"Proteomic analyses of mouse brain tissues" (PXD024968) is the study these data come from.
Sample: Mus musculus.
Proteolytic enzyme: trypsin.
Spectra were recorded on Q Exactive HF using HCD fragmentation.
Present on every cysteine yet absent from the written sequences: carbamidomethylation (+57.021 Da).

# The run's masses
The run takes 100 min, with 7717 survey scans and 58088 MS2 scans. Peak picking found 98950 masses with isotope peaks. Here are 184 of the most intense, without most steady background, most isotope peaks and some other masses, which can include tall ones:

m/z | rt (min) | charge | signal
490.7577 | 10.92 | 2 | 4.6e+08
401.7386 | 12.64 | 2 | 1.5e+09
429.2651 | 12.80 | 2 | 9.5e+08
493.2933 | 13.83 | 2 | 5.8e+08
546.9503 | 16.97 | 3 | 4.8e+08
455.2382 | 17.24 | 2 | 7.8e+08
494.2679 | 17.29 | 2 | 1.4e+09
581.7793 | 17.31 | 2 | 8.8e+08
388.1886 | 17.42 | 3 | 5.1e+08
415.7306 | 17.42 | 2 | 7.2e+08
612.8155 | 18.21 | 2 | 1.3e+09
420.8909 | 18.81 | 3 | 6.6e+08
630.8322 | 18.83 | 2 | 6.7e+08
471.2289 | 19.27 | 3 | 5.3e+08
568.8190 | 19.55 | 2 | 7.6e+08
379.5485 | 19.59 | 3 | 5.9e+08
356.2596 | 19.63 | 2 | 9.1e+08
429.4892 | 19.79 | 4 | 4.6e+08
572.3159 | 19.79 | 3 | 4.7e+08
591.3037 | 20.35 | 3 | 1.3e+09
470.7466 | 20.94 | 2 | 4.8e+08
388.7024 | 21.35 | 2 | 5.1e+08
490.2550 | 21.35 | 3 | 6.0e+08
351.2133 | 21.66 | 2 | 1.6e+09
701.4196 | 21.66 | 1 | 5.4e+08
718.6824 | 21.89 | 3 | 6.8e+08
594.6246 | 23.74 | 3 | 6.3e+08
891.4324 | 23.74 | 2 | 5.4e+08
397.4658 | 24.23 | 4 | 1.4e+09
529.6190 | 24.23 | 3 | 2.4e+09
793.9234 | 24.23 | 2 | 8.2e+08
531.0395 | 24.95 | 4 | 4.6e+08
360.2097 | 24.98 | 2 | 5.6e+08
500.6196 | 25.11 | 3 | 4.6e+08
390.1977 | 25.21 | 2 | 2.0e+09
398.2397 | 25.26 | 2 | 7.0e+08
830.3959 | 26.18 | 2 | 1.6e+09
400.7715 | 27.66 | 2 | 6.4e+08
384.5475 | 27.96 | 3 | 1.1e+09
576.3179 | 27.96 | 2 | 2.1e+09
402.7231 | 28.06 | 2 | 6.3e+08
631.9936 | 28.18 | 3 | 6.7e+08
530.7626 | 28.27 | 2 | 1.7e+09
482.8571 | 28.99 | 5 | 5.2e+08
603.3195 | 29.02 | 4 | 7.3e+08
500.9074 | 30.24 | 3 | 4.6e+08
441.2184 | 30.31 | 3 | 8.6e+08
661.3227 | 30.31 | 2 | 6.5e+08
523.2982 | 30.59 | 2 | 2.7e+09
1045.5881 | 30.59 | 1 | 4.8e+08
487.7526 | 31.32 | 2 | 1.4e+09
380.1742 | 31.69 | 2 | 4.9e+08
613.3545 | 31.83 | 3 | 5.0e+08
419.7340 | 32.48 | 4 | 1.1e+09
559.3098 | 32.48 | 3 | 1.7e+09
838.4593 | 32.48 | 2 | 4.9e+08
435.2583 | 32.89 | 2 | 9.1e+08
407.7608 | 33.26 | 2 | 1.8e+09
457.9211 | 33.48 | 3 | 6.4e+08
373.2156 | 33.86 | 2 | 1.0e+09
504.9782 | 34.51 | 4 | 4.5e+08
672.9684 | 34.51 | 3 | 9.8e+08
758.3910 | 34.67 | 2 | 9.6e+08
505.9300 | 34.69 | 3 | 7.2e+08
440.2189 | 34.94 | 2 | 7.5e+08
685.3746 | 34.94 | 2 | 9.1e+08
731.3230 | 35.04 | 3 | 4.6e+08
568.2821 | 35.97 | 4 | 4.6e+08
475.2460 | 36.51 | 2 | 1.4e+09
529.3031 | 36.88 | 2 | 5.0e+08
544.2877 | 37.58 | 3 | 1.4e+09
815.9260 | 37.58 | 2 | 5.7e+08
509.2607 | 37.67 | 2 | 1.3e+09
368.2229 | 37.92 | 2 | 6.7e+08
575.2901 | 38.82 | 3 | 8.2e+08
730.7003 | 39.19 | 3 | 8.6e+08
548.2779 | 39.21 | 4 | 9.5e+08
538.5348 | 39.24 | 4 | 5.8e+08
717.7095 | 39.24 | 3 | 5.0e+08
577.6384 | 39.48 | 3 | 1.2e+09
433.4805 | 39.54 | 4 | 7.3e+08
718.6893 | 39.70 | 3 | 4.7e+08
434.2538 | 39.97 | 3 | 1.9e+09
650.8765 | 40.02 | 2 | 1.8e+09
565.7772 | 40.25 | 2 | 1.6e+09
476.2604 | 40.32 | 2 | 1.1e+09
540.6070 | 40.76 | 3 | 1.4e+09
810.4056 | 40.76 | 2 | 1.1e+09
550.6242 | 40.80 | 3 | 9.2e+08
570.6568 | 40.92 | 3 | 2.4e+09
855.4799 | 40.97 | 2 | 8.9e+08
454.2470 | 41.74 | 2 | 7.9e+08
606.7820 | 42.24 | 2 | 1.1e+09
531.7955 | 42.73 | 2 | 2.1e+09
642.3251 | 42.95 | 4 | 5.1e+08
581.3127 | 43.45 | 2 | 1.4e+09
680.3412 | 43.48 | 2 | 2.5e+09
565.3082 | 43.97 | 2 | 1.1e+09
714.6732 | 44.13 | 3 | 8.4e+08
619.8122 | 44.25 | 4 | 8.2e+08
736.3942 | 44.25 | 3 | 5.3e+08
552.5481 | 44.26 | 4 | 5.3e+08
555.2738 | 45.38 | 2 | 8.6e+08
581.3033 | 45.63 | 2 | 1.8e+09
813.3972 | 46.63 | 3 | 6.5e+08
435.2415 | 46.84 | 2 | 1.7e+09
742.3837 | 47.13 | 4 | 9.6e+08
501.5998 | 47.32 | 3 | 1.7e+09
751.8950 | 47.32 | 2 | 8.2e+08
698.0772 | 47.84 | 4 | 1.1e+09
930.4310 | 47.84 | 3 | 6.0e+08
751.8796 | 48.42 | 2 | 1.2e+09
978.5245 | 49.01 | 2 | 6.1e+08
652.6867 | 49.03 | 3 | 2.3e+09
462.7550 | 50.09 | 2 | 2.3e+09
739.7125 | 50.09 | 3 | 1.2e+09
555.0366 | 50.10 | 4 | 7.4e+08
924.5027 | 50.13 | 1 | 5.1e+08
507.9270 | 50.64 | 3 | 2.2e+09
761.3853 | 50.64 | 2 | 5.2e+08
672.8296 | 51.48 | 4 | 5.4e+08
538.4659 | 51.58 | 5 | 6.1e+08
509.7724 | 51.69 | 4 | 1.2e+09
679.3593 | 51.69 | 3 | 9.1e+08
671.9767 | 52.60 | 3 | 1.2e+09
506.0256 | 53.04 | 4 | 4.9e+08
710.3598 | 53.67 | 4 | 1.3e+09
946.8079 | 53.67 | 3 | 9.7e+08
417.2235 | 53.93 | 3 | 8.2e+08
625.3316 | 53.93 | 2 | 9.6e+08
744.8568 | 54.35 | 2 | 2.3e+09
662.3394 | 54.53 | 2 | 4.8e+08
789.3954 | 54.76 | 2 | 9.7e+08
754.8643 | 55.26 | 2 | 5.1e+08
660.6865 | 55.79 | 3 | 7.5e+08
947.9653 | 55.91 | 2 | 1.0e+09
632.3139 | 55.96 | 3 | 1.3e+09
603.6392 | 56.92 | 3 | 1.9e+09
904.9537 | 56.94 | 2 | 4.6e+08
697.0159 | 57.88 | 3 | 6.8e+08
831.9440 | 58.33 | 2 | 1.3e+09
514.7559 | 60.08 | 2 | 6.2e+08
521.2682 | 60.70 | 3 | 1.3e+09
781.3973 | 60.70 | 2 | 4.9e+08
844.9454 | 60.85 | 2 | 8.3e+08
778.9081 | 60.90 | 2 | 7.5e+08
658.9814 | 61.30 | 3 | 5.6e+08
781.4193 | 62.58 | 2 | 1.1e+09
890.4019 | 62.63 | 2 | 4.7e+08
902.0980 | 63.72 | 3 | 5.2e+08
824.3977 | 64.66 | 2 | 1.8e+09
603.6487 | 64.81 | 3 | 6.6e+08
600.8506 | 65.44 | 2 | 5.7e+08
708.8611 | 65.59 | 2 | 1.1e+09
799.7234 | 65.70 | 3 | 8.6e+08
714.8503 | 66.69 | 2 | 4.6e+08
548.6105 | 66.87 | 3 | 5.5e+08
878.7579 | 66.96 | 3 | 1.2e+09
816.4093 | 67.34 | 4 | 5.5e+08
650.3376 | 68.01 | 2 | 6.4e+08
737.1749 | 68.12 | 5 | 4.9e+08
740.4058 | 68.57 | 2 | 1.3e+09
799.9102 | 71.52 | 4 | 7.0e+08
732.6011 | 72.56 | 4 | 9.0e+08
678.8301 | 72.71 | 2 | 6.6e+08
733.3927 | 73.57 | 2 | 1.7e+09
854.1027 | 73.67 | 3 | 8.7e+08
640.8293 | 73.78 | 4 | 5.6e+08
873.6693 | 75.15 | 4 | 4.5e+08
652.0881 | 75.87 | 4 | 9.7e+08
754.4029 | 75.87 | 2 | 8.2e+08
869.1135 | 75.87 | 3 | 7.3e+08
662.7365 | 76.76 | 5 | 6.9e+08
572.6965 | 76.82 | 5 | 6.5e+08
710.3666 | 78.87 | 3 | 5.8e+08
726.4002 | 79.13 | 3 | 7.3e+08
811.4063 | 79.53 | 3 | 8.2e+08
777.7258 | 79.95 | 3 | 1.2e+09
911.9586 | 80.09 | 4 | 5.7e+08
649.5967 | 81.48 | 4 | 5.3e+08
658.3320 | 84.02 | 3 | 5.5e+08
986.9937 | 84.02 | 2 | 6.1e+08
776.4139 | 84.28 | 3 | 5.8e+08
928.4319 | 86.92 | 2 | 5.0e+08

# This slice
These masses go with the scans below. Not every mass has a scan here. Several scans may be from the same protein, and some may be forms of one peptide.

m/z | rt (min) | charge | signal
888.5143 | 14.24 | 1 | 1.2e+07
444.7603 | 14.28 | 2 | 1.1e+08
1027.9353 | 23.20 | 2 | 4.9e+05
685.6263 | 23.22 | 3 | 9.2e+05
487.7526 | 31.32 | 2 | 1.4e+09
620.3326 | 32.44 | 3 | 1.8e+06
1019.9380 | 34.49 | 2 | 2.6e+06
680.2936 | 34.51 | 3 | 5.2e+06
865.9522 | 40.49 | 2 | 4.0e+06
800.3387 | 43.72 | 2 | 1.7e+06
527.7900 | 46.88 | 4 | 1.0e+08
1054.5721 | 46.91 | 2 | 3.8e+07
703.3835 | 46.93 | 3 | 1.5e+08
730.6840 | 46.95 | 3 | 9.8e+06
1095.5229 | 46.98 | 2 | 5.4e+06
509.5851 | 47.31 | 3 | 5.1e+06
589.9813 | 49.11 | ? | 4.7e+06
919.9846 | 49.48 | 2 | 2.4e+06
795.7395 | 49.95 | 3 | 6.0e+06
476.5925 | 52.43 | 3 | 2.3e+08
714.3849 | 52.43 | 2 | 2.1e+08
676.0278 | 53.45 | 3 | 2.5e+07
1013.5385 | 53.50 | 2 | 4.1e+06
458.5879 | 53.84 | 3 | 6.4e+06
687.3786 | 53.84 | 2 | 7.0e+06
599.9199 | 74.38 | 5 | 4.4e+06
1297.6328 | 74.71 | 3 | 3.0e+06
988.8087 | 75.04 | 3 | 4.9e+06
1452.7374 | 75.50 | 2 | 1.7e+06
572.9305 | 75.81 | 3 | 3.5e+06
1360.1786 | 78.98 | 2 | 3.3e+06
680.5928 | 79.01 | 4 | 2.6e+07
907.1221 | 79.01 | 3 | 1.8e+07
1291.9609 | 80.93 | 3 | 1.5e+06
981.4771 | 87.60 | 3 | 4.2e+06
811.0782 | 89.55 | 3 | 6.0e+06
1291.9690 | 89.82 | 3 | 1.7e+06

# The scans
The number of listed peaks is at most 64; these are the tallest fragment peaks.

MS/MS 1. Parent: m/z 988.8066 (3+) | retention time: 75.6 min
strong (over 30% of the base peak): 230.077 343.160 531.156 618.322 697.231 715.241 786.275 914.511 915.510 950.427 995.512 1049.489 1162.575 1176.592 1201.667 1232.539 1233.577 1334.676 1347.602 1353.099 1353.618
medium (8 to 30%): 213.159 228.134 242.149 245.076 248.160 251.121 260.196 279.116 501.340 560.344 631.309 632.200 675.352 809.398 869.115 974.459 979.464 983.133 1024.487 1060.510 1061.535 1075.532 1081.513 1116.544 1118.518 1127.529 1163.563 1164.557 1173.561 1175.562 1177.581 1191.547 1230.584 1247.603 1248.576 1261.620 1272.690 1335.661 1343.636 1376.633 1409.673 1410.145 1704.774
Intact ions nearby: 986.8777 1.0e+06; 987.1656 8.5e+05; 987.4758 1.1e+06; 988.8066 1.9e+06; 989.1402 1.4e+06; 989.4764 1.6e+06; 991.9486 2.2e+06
Best match: NDLQLQVQAEADGLADAEERCDQLIK, carrying a sodium ion in place of a proton (+21.982 Da) at an undetermined site
Match confidence: 40%
Runners-up: -
What each peak is:
| m/z | ion |
|---|---|
| 230.077 | b2 |
| 242.149 | internal GLA |
| 260.196 | y2 |
| 343.160 | b3 |
| 501.340 | y4 |
| 631.309 | y10²⁺ |
| 809.398 | y14²⁺ |
| 983.133 | p-NH3³⁺ |
| 1061.535 | y8 |
| 1118.518 | y20-NH3²⁺ |
| 1173.561 | y9-NH3 |
| 1232.539 | b22²⁺ |
| 1247.603 | y22²⁺ |
| 1261.620 | y10 |
| 1347.602 | b12 |
| 1353.099 | b24²⁺ |
| 1376.633 | y11 |
| 1409.673 | b25²⁺ |

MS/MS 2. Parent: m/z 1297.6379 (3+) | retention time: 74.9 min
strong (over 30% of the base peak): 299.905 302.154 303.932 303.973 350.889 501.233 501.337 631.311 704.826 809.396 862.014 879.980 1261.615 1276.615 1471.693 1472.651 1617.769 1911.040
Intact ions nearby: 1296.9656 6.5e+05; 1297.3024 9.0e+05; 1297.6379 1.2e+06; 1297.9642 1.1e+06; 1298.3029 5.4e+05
Best match: MVALM(ox)QEKNDLQLQVQAEADGLADAEERCDQLIK at M+2
Match confidence: 55%
Runners-up: -
What each peak is:
| m/z | ion |
|---|---|
| 302.154 | b3 |
| 501.337 | y4 |
| 631.311 | y10²⁺ |
| 809.396 | y14²⁺ |
| 1261.615 | y10 |
| 1471.693 | y26²⁺ |

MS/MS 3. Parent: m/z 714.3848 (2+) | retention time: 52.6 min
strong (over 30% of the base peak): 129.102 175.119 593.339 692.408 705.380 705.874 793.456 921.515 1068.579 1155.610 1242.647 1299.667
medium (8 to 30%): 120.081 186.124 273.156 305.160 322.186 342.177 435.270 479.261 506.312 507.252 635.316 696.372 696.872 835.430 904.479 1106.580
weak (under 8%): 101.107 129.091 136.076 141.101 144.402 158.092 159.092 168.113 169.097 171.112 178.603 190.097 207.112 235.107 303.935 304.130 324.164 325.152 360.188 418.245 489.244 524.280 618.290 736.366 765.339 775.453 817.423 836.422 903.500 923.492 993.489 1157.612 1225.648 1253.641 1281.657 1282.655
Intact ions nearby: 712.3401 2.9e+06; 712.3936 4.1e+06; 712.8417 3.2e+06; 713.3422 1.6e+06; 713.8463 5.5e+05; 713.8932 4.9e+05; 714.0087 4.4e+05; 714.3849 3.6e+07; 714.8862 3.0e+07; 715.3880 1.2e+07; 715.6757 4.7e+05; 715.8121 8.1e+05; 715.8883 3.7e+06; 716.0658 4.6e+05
Best match: KGSSFQTVSALFR
Match confidence: 99%
Runners-up: -
What each peak is:
| m/z | ion |
|---|---|
| 101.107 | a1 |
| 120.081 | immonium F |
| 158.092 | y1-NH3 |
| 168.113 | b2-H2O |
| 169.097 | b2-NH3 |
| 175.119 | y1 |
| 186.124 | b2 |
| 207.112 | internal SF-CO |
| 235.107 | internal SF |
| 273.156 | b3 |
| 305.160 | y2-NH3 |
| 322.186 | y2 |
| 342.177 | b4-H2O |
| 360.188 | b4 |
| 418.245 | y3-NH3 |
| 435.270 | y3 |
| 479.261 | a5 |
| 489.244 | b5-H2O |
| 506.312 | y4 |
| 507.252 | b5 |
| 593.339 | y5 |
| 618.290 | b6-NH3 |
| 635.316 | b6 |
| 692.408 | y6 |
| 705.380 | p-H2O²⁺ |
| 705.874 | p-NH3²⁺ |
| 736.366 | b7 |
| 775.453 | y7-H2O |
| 793.456 | y7 |
| 817.423 | b8-H2O |
| 835.430 | b8 |
| 903.500 | y8-H2O |
| 904.479 | y8-NH3 |
| 921.515 | y8 |
| 993.489 | b10 |
| 1068.579 | y9 |
| 1106.580 | b11 |
| 1155.610 | y10 |
| 1225.648 | a12 |
| 1242.647 | y11 |
| 1253.641 | b12 |
| 1281.657 | y12-H2O |
| 1282.655 | y12-NH3 |
| 1299.667 | y12 |

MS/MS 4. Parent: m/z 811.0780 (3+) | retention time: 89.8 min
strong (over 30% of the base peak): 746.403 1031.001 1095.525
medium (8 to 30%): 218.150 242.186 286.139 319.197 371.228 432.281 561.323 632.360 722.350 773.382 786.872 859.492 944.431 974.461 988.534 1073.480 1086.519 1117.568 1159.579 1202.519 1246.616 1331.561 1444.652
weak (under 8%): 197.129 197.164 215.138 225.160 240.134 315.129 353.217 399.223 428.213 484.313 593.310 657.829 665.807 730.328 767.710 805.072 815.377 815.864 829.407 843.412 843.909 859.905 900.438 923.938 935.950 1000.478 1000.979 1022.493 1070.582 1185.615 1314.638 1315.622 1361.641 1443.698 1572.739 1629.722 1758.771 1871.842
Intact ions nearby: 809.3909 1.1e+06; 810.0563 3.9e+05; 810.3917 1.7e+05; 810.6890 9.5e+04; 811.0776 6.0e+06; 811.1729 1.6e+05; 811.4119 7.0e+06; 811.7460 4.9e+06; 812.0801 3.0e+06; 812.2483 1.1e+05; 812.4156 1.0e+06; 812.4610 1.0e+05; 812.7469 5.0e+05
Best match: IKELTERAEDEEEINAELTAK
Match confidence: 99%
Runners-up: -
What each peak is:
| m/z | ion |
|---|---|
| 197.129 | internal LT-H2O |
| 215.138 | internal LT |
| 218.150 | y2 |
| 225.160 | b2-NH3 |
| 242.186 | b2 |
| 315.129 | internal NAE |
| 319.197 | y3 |
| 353.217 | b3-H2O |
| 371.228 | b3 |
| 428.213 | internal EINA |
| 432.281 | y4 |
| 484.313 | b4 |
| 561.323 | y5 |
| 593.310 | b10²⁺ |
| 632.360 | y6 |
| 657.829 | b11²⁺ |
| 722.350 | b12²⁺ |
| 746.403 | y7 |
| 773.382 | y20³⁺ |
| 786.872 | b13²⁺ |
| 805.072 | p-H2O³⁺ |
| 843.412 | b14²⁺ |
| 843.909 | b14²⁺ M+1 |
| 859.492 | y8 |
| 900.438 | b15²⁺ |
| 923.938 | y16²⁺ |
| 935.950 | b16²⁺ |
| 974.461 | y17²⁺ |
| 988.534 | y9 |
| 1000.478 | b17²⁺ |
| 1000.979 | b17²⁺ M+1 |
| 1022.493 | y18-NH3²⁺ |
| 1031.001 | y18²⁺ |
| 1070.582 | b9 |
| 1086.519 | y19-H2O²⁺ |
| 1095.525 | y19²⁺ |
| 1117.568 | y10 |
| 1159.579 | y20²⁺ |
| 1185.615 | b10 |
| 1246.616 | y11 |
| 1361.641 | y12 |
| 1443.698 | b12 |
| 1572.739 | b13 |

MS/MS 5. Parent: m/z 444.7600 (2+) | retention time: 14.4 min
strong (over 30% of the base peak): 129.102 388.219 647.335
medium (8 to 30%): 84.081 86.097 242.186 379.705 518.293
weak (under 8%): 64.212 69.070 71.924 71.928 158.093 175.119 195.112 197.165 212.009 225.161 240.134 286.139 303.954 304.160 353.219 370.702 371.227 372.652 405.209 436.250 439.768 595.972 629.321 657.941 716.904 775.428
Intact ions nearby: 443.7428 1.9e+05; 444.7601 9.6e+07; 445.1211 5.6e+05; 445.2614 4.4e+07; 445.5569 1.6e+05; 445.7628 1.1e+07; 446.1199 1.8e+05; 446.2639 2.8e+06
Compared with scan 4, this peptide measures about 1542.71 Da lighter. The peaks in common include that scan's b2 and b3. Moved by the same mass, divided by the ion's charge: scan 4's y20²⁺ to 388.219 (y6²⁺ here).
Best match: IKELTER
Match confidence: 99%
Runners-up: -
What each peak is:
| m/z | ion |
|---|---|
| 84.081 | immonium K-NH3 |
| 86.097 | immonium L/I |
| 158.093 | y1-NH3 |
| 175.119 | y1 |
| 225.161 | b2-NH3 |
| 242.186 | b2 |
| 304.160 | y2 |
| 353.219 | b3-H2O |
| 371.227 | b3 |
| 379.705 | y6-NH3²⁺ |
| 388.219 | y6²⁺ |
| 405.209 | y3 |
| 436.250 | p-NH3²⁺ |
| 518.293 | y4 |
| 629.321 | y5-H2O |
| 647.335 | y5 |
| 775.428 | y6 |

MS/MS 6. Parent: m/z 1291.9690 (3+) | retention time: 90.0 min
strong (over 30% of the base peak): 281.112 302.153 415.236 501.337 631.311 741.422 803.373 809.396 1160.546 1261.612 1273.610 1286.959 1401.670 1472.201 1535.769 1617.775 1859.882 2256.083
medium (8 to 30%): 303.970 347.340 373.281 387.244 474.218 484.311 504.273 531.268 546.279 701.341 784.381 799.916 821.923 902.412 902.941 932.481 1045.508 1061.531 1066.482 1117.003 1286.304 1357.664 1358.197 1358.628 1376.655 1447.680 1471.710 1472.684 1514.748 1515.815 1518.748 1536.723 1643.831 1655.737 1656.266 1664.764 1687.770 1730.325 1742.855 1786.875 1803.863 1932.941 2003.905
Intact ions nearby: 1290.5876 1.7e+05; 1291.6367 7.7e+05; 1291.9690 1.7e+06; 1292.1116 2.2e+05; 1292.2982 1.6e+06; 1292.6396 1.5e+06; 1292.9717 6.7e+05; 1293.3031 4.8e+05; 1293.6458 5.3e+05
Best match: MVALMQEKNDLQLQ(deam)VQAEADGLADAEERCDQLIK
Match confidence: 40%
Runners-up: MVALMQEKNDLQLQVQAEADGLADAEERCDQLIK at M+1 - 30%; MVALMQEKNDLQLQVQ(deam)AEADGLADAEERCDQLIK - 15%
What each peak is for the first candidate:
| m/z | ion |
|---|---|
| 302.153 | b3 |
| 373.281 | y3 |
| 387.244 | a4 |
| 415.236 | b4 |
| 484.311 | y4-NH3 |
| 501.337 | y4 |
| 531.268 | y8²⁺ |
| 546.279 | b5 |
| 631.311 | y10²⁺ |
| 701.341 | b12²⁺ |
| 803.373 | b7 |
| 809.396 | y14²⁺ |
| 932.481 | y7 |
| 1045.508 | b9 |
| 1061.531 | y8 |
| 1066.482 | y19²⁺ |
| 1160.546 | b10 |
| 1261.612 | y10 |
| 1273.610 | b11 |
| 1286.304 | p-NH3³⁺ |
| 1357.664 | y24²⁺ |
| 1358.628 | y11-H2O |
| 1376.655 | y11 |
| 1401.670 | b12 |
| 1447.680 | y12 |
| 1471.710 | b27²⁺ |
| 1472.201 | y26²⁺ |
| 1514.748 | b13 |
| 1617.775 | y14 |
| 1643.831 | b14 |
| 1656.266 | y29-NH3²⁺ |
| 1730.325 | y30²⁺ |
| 1742.855 | b15 |
| 1786.875 | y31²⁺ |
| 1803.863 | y16 |
| 2003.905 | y18 |

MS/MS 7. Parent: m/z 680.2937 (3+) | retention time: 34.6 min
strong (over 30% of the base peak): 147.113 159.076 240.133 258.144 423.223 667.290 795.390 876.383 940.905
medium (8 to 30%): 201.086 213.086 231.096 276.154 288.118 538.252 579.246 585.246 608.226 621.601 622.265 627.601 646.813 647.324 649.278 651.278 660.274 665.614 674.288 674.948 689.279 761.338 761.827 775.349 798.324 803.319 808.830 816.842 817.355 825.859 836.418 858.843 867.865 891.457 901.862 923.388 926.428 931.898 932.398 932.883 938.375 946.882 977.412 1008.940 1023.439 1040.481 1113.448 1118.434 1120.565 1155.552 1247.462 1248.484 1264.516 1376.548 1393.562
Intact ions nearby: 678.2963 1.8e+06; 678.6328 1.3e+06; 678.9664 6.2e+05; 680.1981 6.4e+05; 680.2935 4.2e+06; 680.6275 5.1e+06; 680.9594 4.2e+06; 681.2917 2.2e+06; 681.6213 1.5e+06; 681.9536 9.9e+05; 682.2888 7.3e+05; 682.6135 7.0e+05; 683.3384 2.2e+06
Best match: unidentified

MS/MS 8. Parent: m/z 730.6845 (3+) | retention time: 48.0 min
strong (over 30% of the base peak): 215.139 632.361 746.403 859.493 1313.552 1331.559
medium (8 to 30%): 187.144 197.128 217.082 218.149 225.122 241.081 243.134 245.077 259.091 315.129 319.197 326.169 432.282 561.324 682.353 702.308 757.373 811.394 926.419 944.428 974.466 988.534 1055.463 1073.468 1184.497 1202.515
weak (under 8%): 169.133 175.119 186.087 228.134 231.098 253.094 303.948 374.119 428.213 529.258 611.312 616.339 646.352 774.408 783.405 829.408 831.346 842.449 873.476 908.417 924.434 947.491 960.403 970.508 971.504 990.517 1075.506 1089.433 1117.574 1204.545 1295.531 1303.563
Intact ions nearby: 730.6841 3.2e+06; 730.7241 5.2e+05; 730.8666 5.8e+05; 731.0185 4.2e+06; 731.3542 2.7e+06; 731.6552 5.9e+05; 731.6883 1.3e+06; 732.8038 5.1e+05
Against scan 4, this peptide measures about 241.18 Da lighter. Recurring here: scan 4's y4, y5, y6, y7, y8, y9, y10 and y17²⁺. Shifted by that mass: that scan's b4 to 243.134 (b2 here), b9 to 829.408 (b7 here), b10 to 944.428 (b8 here), b12 to 1202.515 (b10 here), b13 to 1331.559 (b11 here).
Best match: ELTERAEDEEEINAELTAK
Match confidence: 99%
Runners-up: -
What each peak is:
| m/z | ion |
|---|---|
| 186.087 | internal NA |
| 215.139 | a2 |
| 217.082 | internal ED-CO |
| 218.149 | y2 |
| 225.122 | b2-H2O |
| 228.134 | internal IN |
| 231.098 | internal TE |
| 241.081 | internal EE-H2O |
| 243.134 | b2 |
| 245.077 | internal ED |
| 259.091 | internal EE |
| 315.129 | internal NAE |
| 319.197 | y3 |
| 326.169 | b3-H2O |
| 374.119 | internal EDE |
| 428.213 | internal EINA |
| 432.282 | y4 |
| 561.324 | y5 |
| 611.312 | b5-H2O |
| 632.361 | y6 |
| 682.353 | b6-H2O |
| 746.403 | y7 |
| 811.394 | b7-H2O |
| 829.408 | b7 |
| 859.493 | y8 |
| 926.419 | b8-H2O |
| 944.428 | b8 |
| 971.504 | y9-NH3 |
| 974.466 | y17²⁺ |
| 988.534 | y9 |
| 1055.463 | b9-H2O |
| 1073.468 | b9 |
| 1117.574 | y10 |
| 1184.497 | b10-H2O |
| 1202.515 | b10 |
| 1303.563 | a11 |
| 1313.552 | b11-H2O |
| 1331.559 | b11 |

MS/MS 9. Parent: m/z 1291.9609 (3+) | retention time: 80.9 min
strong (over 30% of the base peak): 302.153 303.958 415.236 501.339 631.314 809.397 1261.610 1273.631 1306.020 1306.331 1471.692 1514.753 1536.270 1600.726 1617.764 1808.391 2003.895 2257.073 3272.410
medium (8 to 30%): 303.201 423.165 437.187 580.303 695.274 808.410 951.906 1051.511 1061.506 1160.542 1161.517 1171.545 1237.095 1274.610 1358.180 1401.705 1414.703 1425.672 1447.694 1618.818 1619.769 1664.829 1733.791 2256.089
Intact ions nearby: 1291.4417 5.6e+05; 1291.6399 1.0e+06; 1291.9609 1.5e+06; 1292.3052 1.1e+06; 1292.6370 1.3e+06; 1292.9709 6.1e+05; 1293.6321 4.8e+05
Best match: MVALMQEKNDLQLQVQAEADGLADAEERCDQLIK at M+1
Match confidence: 35%
Runners-up: MVALMQEKNDLQLQVQ(deam)AEADGLADAEERCDQLIK - 35%; MVALMQEKNDLQLQ(deam)VQAEADGLADAEERCDQLIK - 15%
What each peak is for the first candidate:
| m/z | ion |
|---|---|
| 302.153 | b3 |
| 415.236 | b4 |
| 501.339 | y4 |
| 631.314 | y10²⁺ |
| 809.397 | y14²⁺ |
| 1160.542 | b10 |
| 1171.545 | y21-NH3²⁺ |
| 1261.610 | y10 |
| 1273.631 | b11 |
| 1401.705 | b12 |
| 1414.703 | y25²⁺ |
| 1447.694 | y12 |
| 1471.692 | y26²⁺ |
| 1514.753 | b13 |
| 1617.764 | y14 |
| 2003.895 | y18 |
| 2256.089 | b20 |

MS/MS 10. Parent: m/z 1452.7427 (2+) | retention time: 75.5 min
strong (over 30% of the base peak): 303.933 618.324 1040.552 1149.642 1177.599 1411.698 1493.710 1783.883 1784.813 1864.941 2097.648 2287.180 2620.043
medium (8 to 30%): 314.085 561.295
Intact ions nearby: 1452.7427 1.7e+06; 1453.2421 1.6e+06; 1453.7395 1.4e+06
Best match: GKAEAHFSLVHYAGTVDYNIIGWLDK
Match confidence: 60%
Runners-up: -
What each peak is:
| m/z | ion |
|---|---|
| 561.295 | y4 |
| 618.324 | y5 |
| 1040.552 | b10 |
| 1177.599 | b11 |
| 1411.698 | b13 |
| 1783.883 | b17 |
| 1864.941 | y16 |
| 2287.180 | b21 |

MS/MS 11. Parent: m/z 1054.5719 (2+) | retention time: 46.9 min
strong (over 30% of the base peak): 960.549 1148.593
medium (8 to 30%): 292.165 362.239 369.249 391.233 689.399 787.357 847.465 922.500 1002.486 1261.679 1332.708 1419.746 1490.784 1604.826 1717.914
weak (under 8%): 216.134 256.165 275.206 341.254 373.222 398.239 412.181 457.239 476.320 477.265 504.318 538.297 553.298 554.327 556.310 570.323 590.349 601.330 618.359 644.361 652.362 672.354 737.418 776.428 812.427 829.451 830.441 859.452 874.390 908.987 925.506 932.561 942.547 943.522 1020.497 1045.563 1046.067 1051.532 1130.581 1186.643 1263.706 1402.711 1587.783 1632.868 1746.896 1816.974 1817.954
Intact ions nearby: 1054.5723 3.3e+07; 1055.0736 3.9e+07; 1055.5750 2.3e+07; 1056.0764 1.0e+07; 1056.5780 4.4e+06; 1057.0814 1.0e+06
Best match: YKVLNASAIPEGQFIDSKK
Match confidence: 99%
Runners-up: -
What each peak is:
| m/z | ion |
|---|---|
| 216.134 | internal SK |
| 275.206 | y2 |
| 292.165 | b2 |
| 341.254 | internal KVL |
| 362.239 | y3 |
| 373.222 | b3-H2O |
| 391.233 | b3 |
| 398.239 | internal VLNA |
| 412.181 | internal PEGQ |
| 476.320 | a4 |
| 477.265 | y4 |
| 504.318 | b4 |
| 590.349 | y5 |
| 601.330 | b5-NH3 |
| 618.359 | b5 |
| 689.399 | b6 |
| 737.418 | y6 |
| 776.428 | b7 |
| 829.451 | b8-H2O |
| 830.441 | b8-NH3 |
| 847.465 | b8 |
| 859.452 | y16²⁺ |
| 908.987 | y17²⁺ |
| 922.500 | y8 |
| 942.547 | b9-H2O |
| 943.522 | b9-NH3 |
| 960.549 | b9 |
| 1045.563 | p-H2O²⁺ |
| 1046.067 | p-NH3²⁺ |
| 1051.532 | y9 |
| 1130.581 | y10-H2O |
| 1148.593 | y10 |
| 1186.643 | b11 |
| 1261.679 | y11 |
| 1332.708 | y12 |
| 1402.711 | y13-NH3 |
| 1419.746 | y13 |
| 1490.784 | y14 |
| 1604.826 | y15 |
| 1717.914 | y16 |
| 1746.896 | b16 |
| 1816.974 | y17 |

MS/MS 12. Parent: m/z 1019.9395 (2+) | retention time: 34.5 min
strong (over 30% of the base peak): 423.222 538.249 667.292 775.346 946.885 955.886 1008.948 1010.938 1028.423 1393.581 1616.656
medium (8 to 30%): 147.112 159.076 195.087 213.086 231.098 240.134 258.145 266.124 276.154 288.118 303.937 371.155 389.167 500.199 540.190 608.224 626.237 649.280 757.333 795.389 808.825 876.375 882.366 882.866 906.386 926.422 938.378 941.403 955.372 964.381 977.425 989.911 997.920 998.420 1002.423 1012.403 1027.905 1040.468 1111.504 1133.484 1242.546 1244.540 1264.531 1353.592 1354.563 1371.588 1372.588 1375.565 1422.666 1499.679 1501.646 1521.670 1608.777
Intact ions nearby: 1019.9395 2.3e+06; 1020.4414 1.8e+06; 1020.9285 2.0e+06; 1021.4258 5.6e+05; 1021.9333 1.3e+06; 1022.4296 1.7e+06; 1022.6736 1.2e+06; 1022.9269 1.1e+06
Best match: unidentified

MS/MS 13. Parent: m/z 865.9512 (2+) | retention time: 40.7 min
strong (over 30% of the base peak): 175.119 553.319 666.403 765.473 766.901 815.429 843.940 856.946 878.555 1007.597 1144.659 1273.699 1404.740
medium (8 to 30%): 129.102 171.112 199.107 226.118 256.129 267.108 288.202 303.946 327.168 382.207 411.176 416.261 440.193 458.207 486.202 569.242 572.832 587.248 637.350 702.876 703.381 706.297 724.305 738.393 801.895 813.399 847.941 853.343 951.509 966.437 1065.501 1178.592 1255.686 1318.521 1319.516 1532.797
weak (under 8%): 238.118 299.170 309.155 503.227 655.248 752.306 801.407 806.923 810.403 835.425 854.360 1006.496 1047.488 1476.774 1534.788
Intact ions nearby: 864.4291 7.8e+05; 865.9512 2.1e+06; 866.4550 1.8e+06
Best match: TPGAMEHELVLHQLR
Match confidence: 99%
Runners-up: -
What each peak is:
| m/z | ion |
|---|---|
| 171.112 | a2 |
| 175.119 | y1 |
| 199.107 | b2 |
| 226.118 | internal PGA |
| 238.118 | b3-H2O |
| 256.129 | b3 |
| 267.108 | internal EH |
| 288.202 | y2 |
| 299.170 | a4 |
| 309.155 | b4-H2O |
| 327.168 | b4 |
| 416.261 | y3 |
| 440.193 | b5-H2O |
| 458.207 | b5 |
| 486.202 | internal PGAME |
| 553.319 | y4 |
| 569.242 | b6-H2O |
| 572.832 | y9²⁺ |
| 587.248 | b6 |
| 637.350 | y10²⁺ |
| 666.403 | y5 |
| 702.876 | y11²⁺ |
| 703.381 | y11²⁺ M+1 |
| 706.297 | b7-H2O |
| 724.305 | b7 |
| 738.393 | y12²⁺ |
| 765.473 | y6 |
| 766.901 | y13²⁺ |
| 815.429 | y14²⁺ |
| 853.343 | b8 |
| 856.946 | p-H2O²⁺ |
| 878.555 | y7 |
| 966.437 | b9 |
| 1007.597 | y8 |
| 1047.488 | b10-H2O |
| 1065.501 | b10 |
| 1144.659 | y9 |
| 1178.592 | b11 |
| 1255.686 | y10-H2O |
| 1273.699 | y10 |
| 1404.740 | y11 |
| 1532.797 | y13 |

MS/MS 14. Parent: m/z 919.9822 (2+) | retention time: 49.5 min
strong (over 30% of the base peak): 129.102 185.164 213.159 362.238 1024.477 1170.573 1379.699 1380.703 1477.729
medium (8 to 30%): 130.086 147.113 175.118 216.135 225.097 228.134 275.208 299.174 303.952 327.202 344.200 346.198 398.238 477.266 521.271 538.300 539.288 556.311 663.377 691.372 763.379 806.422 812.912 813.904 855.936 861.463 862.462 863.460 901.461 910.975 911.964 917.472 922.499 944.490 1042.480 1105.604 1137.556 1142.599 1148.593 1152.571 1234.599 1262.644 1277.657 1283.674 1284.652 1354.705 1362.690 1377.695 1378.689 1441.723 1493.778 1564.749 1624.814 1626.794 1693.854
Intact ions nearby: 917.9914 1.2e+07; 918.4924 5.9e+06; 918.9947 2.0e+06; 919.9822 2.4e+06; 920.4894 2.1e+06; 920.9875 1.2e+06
Compared with scan 11, this peptide measures about 269.18 Da lighter. Shared peaks include that scan's y2, y3, y4 and y8. Shifted by that mass: scan 11's b11 to 917.472 (b9 here), b16 to 1477.729 (b14 here).
Best match: VLNASAIPEGQFIDSKK with a sodium ion in place of a proton (+21.982 Da) (unlocalised)
Match confidence: 90%
Runners-up: -
What each peak is:
| m/z | ion |
|---|---|
| 129.102 | y1-H2O |
| 130.086 | y1-NH3 |
| 147.113 | y1 |
| 185.164 | a2 |
| 213.159 | b2 |
| 216.135 | internal SK |
| 228.134 | internal LN |
| 275.208 | y2 |
| 327.202 | b3 |
| 362.238 | y3 |
| 398.238 | b4 |
| 477.266 | y4 |
| 538.300 | b6-H2O |
| 539.288 | b6-NH3 |
| 556.311 | b6 |
| 813.904 | y15²⁺ |
| 910.975 | p-H2O²⁺ |
| 917.472 | b9 |
| 922.499 | y8 |
| 1152.571 | y10-H2O |
| 1170.573 | y10 |
| 1283.674 | y11 |
| 1354.705 | y12 |
| 1362.690 | b13 |
| 1441.723 | y13 |
| 1477.729 | b14 |
| 1564.749 | b15 |
| 1626.794 | y15 |

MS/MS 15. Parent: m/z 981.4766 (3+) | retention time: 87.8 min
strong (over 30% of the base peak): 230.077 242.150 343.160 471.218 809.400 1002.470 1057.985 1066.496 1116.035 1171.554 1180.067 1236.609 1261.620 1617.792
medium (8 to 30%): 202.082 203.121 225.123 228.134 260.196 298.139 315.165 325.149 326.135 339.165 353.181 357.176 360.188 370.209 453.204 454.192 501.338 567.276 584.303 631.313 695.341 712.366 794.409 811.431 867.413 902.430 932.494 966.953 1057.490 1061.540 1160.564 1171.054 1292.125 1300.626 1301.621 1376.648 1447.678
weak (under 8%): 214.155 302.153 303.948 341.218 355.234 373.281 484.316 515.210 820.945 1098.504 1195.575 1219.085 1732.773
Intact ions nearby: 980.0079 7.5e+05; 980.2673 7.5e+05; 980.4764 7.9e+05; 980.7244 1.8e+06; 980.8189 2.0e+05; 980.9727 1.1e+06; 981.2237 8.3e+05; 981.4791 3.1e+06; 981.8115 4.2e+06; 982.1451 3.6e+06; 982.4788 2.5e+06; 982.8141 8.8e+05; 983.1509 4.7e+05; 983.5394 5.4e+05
Best match: NDLQLQVQAEADGLADAEERCDQLIK
Match confidence: 99%
Runners-up: -
What each peak is:
| m/z | ion |
|---|---|
| 202.082 | a2 |
| 214.155 | internal LQ-CO |
| 228.134 | internal QV |
| 230.077 | b2 |
| 242.150 | internal LQ |
| 260.196 | y2 |
| 315.165 | a3 |
| 325.149 | b3-H2O |
| 326.135 | b3-NH3 |
| 341.218 | internal LQV |
| 343.160 | b3 |
| 355.234 | internal LQL |
| 357.176 | internal DLQ |
| 370.209 | internal QLQ |
| 373.281 | y3 |
| 453.204 | b4-H2O |
| 454.192 | b4-NH3 |
| 471.218 | b4 |
| 484.316 | y4-NH3 |
| 501.338 | y4 |
| 567.276 | b5-NH3 |
| 584.303 | b5 |
| 631.313 | y10²⁺ |
| 695.341 | b6-NH3 |
| 712.366 | b6 |
| 794.409 | b7-NH3 |
| 809.400 | y14²⁺ |
| 811.431 | b7 |
| 902.430 | y16²⁺ |
| 932.494 | y7 |
| 966.953 | y17²⁺ |
| 1002.470 | y18²⁺ |
| 1057.490 | y19-H2O²⁺ |
| 1057.985 | y19-NH3²⁺ |
| 1061.540 | y8 |
| 1066.496 | y19²⁺ |
| 1116.035 | y20²⁺ |
| 1171.054 | y21-H2O²⁺ |
| 1171.554 | y21-NH3²⁺ |
| 1180.067 | y21²⁺ |
| 1236.609 | y22²⁺ |
| 1261.620 | y10 |
| 1292.125 | y23-NH3²⁺ |
| 1300.626 | y23²⁺ |
| 1376.648 | y11 |
| 1447.678 | y12 |
| 1617.792 | y14 |

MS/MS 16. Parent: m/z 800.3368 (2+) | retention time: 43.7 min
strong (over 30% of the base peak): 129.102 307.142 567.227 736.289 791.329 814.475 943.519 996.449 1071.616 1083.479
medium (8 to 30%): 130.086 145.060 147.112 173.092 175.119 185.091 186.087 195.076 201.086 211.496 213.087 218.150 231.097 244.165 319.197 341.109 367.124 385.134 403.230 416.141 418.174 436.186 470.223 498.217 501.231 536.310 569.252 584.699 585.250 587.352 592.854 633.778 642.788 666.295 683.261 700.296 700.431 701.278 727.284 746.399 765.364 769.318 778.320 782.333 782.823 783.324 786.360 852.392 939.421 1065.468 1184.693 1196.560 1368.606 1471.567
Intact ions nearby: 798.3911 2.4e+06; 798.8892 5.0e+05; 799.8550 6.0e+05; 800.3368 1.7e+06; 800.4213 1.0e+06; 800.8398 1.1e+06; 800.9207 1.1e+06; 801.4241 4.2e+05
Best match: AEDEEEINAELTAK with a calcium ion in place of two protons (+37.947 Da) (unlocalised)
Match confidence: 40%
Runners-up: -
What each peak is:
| m/z | ion |
|---|---|
| 129.102 | y1-H2O |
| 130.086 | y1-NH3 |
| 147.112 | y1 |
| 173.092 | a2 |
| 201.086 | b2 |
| 218.150 | y2 |
| 319.197 | y3 |
| 569.252 | y10-H2O²⁺ |
| 633.778 | y11-H2O²⁺ |
| 642.788 | y11²⁺ |
| 700.296 | y12²⁺ |
| 746.399 | y7 |
| 791.329 | p-H2O²⁺ |

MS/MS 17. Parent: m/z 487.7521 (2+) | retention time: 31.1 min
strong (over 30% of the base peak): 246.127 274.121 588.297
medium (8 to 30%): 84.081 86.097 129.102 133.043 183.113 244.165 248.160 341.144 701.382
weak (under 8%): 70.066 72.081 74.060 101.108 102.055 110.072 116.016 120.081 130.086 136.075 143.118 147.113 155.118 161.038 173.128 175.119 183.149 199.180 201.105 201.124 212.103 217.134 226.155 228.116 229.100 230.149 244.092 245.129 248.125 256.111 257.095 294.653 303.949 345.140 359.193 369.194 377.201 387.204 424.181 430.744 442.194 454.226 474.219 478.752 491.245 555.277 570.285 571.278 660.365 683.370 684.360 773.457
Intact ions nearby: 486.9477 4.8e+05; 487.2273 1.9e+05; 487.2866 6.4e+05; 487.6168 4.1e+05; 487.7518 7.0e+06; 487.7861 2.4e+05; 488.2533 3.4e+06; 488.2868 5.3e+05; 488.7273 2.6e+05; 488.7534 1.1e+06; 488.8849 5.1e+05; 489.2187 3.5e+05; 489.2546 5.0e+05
Best match: CIIPNETK
Match confidence: 50%
Runners-up: CLIPNETK - 50%
These differ only by I and L, which have the same mass.
What each peak is for the first candidate:
| m/z | ion |
|---|---|
| 70.066 | immonium P |
| 74.060 | immonium T |
| 84.081 | immonium K-NH3 |
| 86.097 | immonium L/I |
| 101.108 | immonium K |
| 102.055 | immonium E |
| 129.102 | y1-H2O |
| 130.086 | y1-NH3 |
| 133.043 | a1 |
| 147.113 | y1 |
| 212.103 | internal PN |
| 230.149 | y2-H2O |
| 244.092 | internal NE |
| 246.127 | y4²⁺ |
| 248.160 | y2 |
| 256.111 | b2-H2O |
| 274.121 | b2 |
| 294.653 | y5²⁺ |
| 341.144 | internal PNE |
| 345.140 | internal NET |
| 359.193 | y3-H2O |
| 369.194 | b3-H2O |
| 377.201 | y3 |
| 387.204 | b3 |
| 442.194 | internal PNET |
| 454.226 | internal IPNE |
| 474.219 | y4-NH3 |
| 491.245 | y4 |
| 570.285 | y5-H2O |
| 588.297 | y5 |
| 683.370 | y6-H2O |
| 684.360 | y6-NH3 |
| 701.382 | y6 |

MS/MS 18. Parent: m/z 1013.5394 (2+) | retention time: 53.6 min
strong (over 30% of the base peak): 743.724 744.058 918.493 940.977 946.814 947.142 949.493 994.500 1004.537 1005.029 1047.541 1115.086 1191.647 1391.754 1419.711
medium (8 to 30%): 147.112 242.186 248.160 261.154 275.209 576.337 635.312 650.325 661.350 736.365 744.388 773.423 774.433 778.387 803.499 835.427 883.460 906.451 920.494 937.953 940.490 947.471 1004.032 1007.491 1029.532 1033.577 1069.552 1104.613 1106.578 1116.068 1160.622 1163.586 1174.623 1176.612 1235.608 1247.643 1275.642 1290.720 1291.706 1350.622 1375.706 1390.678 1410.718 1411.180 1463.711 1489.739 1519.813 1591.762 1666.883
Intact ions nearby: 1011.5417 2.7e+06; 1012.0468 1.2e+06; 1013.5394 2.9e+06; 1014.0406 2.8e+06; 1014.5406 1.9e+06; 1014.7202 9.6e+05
Compared with scan 3, this peptide measures about 598.31 Da heavier. Shared peaks include that scan's b6, b7, b8 and b11. Moved by the same mass: that scan's y1 to 773.423 (y6 here), y2 to 920.494 (y7 here), y3 to 1033.577 (y8 here), y4 to 1104.613 (y9 here), y5 to 1191.647 (y10 here).
Best match: KGSSFQTVSALFRENLNK
Match confidence: 99%
Runners-up: -
What each peak is:
| m/z | ion |
|---|---|
| 147.112 | y1 |
| 261.154 | y2 |
| 635.312 | b6 |
| 736.365 | b7 |
| 773.423 | y6 |
| 835.427 | b8 |
| 883.460 | b16²⁺ |
| 920.494 | y7 |
| 940.490 | b17²⁺ |
| 940.977 | y17-NH3²⁺ |
| 949.493 | y17²⁺ |
| 1004.537 | p-H2O²⁺ |
| 1005.029 | p-NH3²⁺ |
| 1033.577 | y8 |
| 1104.613 | y9 |
| 1106.578 | b11 |
| 1174.623 | y10-NH3 |
| 1191.647 | y10 |
| 1290.720 | y11 |
| 1391.754 | y12 |
| 1519.813 | y13 |
| 1666.883 | y14 |

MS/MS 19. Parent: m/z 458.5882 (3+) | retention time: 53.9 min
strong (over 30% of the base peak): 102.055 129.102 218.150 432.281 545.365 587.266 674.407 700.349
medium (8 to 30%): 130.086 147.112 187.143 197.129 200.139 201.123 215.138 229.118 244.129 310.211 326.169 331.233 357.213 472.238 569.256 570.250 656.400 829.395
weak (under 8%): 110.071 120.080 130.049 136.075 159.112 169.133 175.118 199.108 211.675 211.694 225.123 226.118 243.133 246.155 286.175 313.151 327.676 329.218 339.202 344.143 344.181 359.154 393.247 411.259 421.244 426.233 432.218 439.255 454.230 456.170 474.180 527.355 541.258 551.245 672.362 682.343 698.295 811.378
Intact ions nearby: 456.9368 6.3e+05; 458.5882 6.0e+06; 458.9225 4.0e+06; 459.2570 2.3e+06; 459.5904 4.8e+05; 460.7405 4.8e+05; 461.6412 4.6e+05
Best match: KDIDDLELTLAK
Match confidence: 99%
Runners-up: -
What each peak is:
| m/z | ion |
|---|---|
| 102.055 | immonium E |
| 129.102 | y1-H2O |
| 130.086 | y1-NH3 |
| 147.112 | y1 |
| 187.143 | internal LT-CO |
| 197.129 | internal LT-H2O |
| 200.139 | y2-H2O |
| 201.123 | y2-NH3 |
| 215.138 | internal LT |
| 218.150 | y2 |
| 225.123 | internal LE-H2O |
| 226.118 | b2-H2O |
| 229.118 | internal DI |
| 243.133 | internal LE |
| 244.129 | b2 |
| 286.175 | internal TLA |
| 326.169 | internal ELT-H2O |
| 329.218 | a3 |
| 331.233 | y3 |
| 339.202 | b3-H2O |
| 344.143 | internal DID |
| 344.181 | internal ELT |
| 357.213 | b3 |
| 432.281 | y4 |
| 454.230 | b4-H2O |
| 472.238 | b4 |
| 527.355 | y5-H2O |
| 545.365 | y5 |
| 569.256 | b5-H2O |
| 587.266 | b5 |
| 656.400 | y6-H2O |
| 674.407 | y6 |
| 682.343 | b6-H2O |
| 700.349 | b6 |
| 811.378 | b7-H2O |
| 829.395 | b7 |

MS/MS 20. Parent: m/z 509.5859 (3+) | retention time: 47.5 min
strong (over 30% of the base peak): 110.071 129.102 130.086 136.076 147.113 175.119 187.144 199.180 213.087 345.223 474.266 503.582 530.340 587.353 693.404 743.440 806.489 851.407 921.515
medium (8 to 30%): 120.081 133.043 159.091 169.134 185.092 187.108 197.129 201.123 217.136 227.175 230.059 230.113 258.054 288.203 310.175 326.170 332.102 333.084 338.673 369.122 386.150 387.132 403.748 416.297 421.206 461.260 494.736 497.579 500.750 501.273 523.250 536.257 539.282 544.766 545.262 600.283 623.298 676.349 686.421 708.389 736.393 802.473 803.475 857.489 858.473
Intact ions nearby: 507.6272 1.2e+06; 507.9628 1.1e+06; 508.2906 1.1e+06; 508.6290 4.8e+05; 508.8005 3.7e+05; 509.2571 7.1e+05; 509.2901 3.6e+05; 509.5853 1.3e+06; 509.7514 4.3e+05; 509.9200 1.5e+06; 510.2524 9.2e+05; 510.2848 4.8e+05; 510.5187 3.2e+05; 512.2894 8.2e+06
Best match: LLGSIDIDHTQYK with an aluminium ion in place of three protons (+23.958 Da); the site is not settled
Match confidence: 90%
Runners-up: -
What each peak is:
| m/z | ion |
|---|---|
| 110.071 | immonium H |
| 129.102 | y1-H2O |
| 130.086 | y1-NH3 |
| 136.076 | immonium Y |
| 147.113 | y1 |
| 199.180 | a2 |
| 227.175 | b2 |
| 310.175 | y2 |
| 338.673 | y5²⁺ |
| 421.206 | y3-NH3 |
| 494.736 | b9²⁺ |
| 503.582 | p-H2O³⁺ |
| 536.257 | b10-H2O²⁺ |
| 539.282 | y4 |
| 545.262 | b10²⁺ |
| 600.283 | b11-H2O²⁺ |
| 623.298 | b6 |
| 851.407 | b8 |

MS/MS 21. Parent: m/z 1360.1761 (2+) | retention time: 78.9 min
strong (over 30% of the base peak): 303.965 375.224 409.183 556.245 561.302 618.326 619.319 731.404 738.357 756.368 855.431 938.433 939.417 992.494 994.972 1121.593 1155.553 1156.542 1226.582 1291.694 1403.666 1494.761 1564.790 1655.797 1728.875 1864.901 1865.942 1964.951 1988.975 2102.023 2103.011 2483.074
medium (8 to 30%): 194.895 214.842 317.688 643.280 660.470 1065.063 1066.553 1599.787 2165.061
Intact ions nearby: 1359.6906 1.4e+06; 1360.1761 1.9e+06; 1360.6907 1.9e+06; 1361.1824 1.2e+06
Best match: AEAHFSLVHYAGTVDYNIIGWLDK
Match confidence: 99%
Runners-up: -
What each peak is:
| m/z | ion |
|---|---|
| 375.224 | y3 |
| 409.183 | b4 |
| 556.245 | b5 |
| 561.302 | y4 |
| 618.326 | y5 |
| 643.280 | b6 |
| 731.404 | y6 |
| 738.357 | b7-H2O |
| 756.368 | b7 |
| 855.431 | b8 |
| 938.433 | b17²⁺ |
| 992.494 | b9 |
| 994.972 | b18²⁺ |
| 1121.593 | y9 |
| 1155.553 | b10 |
| 1226.582 | b11 |
| 1564.790 | y14 |
| 1864.901 | y16 |
| 1988.975 | b18 |
| 2102.023 | b19 |
| 2103.011 | b19 M+1 |

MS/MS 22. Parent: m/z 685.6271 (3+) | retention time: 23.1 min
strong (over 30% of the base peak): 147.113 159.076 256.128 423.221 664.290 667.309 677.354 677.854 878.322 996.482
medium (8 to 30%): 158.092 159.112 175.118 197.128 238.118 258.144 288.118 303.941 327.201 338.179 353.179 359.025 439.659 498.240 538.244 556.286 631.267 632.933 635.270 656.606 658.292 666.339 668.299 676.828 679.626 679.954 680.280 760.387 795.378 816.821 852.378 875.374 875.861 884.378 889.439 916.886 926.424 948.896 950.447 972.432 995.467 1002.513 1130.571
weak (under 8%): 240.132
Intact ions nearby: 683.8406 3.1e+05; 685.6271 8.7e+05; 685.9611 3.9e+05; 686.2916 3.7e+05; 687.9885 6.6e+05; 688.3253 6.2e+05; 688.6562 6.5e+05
Best match: SAETEKEM(ox)ANMKEDFEK, carrying a sodium ion in place of a proton (+21.982 Da) at an undetermined site
Match confidence: 85%
Runners-up: SAETEKEMANM(ox)KEDFEK plus a sodium ion in place of a proton (+21.982 Da), site not determined - 5%
The fragments leave the site open.
What each peak is for the first candidate:
| m/z | ion |
|---|---|
| 147.113 | y1 |
| 159.076 | b2 |
| 258.144 | y2-H2O |
| 288.118 | b3 |
| 423.221 | y3 |
| 538.244 | y4 |
| 632.933 | y15³⁺ |
| 664.290 | p-CH4SO³⁺ |
| 668.299 | b6 |
| 679.626 | p-H2O³⁺ |
| 679.954 | p-NH3³⁺ |
| 795.378 | y6 |
| 816.821 | b14²⁺ |
| 852.378 | y14-CH4SO²⁺ |
| 875.374 | y14-H2O²⁺ |
| 875.861 | y14-NH3²⁺ |
| 884.378 | y14²⁺ |
| 926.424 | y7 |
| 948.896 | y15²⁺ |

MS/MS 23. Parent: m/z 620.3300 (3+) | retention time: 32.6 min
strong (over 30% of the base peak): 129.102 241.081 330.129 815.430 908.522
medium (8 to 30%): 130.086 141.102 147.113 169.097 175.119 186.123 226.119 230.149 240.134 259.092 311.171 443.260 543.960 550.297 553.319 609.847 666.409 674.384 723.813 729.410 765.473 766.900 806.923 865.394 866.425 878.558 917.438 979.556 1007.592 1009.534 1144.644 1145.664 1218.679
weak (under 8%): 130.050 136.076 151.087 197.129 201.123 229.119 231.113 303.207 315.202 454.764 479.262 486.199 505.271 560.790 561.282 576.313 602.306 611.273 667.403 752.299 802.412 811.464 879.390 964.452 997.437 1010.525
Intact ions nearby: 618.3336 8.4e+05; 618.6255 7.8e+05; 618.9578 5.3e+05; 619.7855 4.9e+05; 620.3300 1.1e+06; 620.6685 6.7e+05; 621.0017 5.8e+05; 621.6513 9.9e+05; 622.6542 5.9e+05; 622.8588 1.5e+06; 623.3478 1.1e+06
Compared with scan 13, the neutral mass is about 128.08 Da heavier. Recurring here: that scan's y4, y5, y6, y7, y8, y9, y13²⁺ and y14²⁺.
Best match: KTPGAMEHELVLHQLR
Match confidence: 90%
Runners-up: -
What each peak is:
| m/z | ion |
|---|---|
| 175.119 | y1 |
| 226.119 | internal PGA |
| 230.149 | b2 |
| 479.262 | internal HELV |
| 486.199 | internal PGAME |
| 553.319 | y4 |
| 666.409 | y5 |
| 765.473 | y6 |
| 766.900 | y13²⁺ |
| 806.923 | y14-NH3²⁺ |
| 815.430 | y14²⁺ |
| 878.558 | y7 |
| 1007.592 | y8 |
| 1144.644 | y9 |

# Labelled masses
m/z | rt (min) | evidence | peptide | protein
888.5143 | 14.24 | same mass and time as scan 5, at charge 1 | IKELTER | Myh4
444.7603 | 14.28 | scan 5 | IKELTER | Myh4
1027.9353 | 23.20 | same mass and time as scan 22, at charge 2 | SAETEKEM(ox)ANMKEDFEK with a sodium ion in place of a proton (+21.982 Da); the site is not settled (site uncertain) | Myh4
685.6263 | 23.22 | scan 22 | SAETEKEM(ox)ANMKEDFEK with a sodium ion in place of a proton (+21.982 Da); the site is not settled (site uncertain) | Myh4
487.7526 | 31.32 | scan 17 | CIIPNETK (I or L uncertain) | Myh4 (or a close relative)
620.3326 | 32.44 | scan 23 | KTPGAMEHELVLHQLR | Myh4 (or a close relative)
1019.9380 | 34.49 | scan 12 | unassigned | -
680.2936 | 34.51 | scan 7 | unassigned | -
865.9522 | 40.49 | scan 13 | TPGAMEHELVLHQLR | Myh4 (or a close relative)
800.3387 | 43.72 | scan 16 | AEDEEEINAELTAK + a calcium ion in place of two protons (+37.947 Da) (site open) (only a guess) | Myh4 (or a close relative), if the peptide is right
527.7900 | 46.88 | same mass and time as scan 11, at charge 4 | YKVLNASAIPEGQFIDSKK | Myh4 (or a close relative)
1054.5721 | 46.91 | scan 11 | YKVLNASAIPEGQFIDSKK | Myh4 (or a close relative)
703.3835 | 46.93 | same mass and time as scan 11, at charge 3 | YKVLNASAIPEGQFIDSKK | Myh4 (or a close relative)
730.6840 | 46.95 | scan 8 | ELTERAEDEEEINAELTAK | Myh4
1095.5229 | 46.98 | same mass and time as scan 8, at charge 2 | ELTERAEDEEEINAELTAK | Myh4
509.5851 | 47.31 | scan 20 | LLGSIDIDHTQYK with an aluminium ion in place of three protons (+23.958 Da); the site is not settled | Myh4 (or a close relative)
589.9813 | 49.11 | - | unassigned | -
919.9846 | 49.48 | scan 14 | VLNASAIPEGQFIDSKK + a sodium ion in place of a proton (+21.982 Da) (site open) | Myh4 (or a close relative)
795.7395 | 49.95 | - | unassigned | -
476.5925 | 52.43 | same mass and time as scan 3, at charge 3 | KGSSFQTVSALFR | Myh4 (or a close relative)
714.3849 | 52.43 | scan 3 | KGSSFQTVSALFR | Myh4 (or a close relative)
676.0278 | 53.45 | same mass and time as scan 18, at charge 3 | KGSSFQTVSALFRENLNK | Myh4 (or a close relative)
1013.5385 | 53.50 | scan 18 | KGSSFQTVSALFRENLNK | Myh4 (or a close relative)
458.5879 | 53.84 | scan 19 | KDIDDLELTLAK | Myh4 (or a close relative)
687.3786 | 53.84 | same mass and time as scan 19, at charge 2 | KDIDDLELTLAK | Myh4 (or a close relative)
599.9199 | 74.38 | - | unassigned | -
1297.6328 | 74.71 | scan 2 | MVALM(ox)QEKNDLQLQVQAEADGLADAEERCDQLIK at M+2 (uncertain) | Myh4, if the peptide is right
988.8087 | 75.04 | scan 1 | NDLQLQVQAEADGLADAEERCDQLIK with a sodium ion in place of a proton (+21.982 Da); the site is not settled (only a guess) | Myh4, if the peptide is right
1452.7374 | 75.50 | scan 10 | GKAEAHFSLVHYAGTVDYNIIGWLDK (uncertain) | Myh4, if the peptide is right
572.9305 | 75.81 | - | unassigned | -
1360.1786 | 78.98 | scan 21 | AEAHFSLVHYAGTVDYNIIGWLDK | Myh4
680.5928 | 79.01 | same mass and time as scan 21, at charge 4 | AEAHFSLVHYAGTVDYNIIGWLDK | Myh4
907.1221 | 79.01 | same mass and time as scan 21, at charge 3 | AEAHFSLVHYAGTVDYNIIGWLDK | Myh4
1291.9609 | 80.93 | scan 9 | MVALMQEKNDLQLQVQAEADGLADAEERCDQLIK at M+1 (modification uncertain) | Myh4
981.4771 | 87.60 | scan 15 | NDLQLQVQAEADGLADAEERCDQLIK | Myh4
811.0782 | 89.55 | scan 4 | IKELTERAEDEEEINAELTAK | Myh4
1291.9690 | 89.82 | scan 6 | MVALMQEKNDLQLQ(deam)VQAEADGLADAEERCDQLIK (modification uncertain) | Myh4

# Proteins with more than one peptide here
- Scans 3, 4, 5, 6, 8, 9, 11, 13, 14, 15, 17, 18, 19, 20, 21, 22 and 23: 16 peptides of Myosin-4 (Myh4, Q5SX39). These scans cover residues 576-599, 644-661, 676-698, 726-744, 749-761, 846-862, 881-914, 923-943 and 956-967 of its 1939 residues. 9 of the peptides could also come from a close relative. Scans 1, 2, 10 and 16 may belong here too.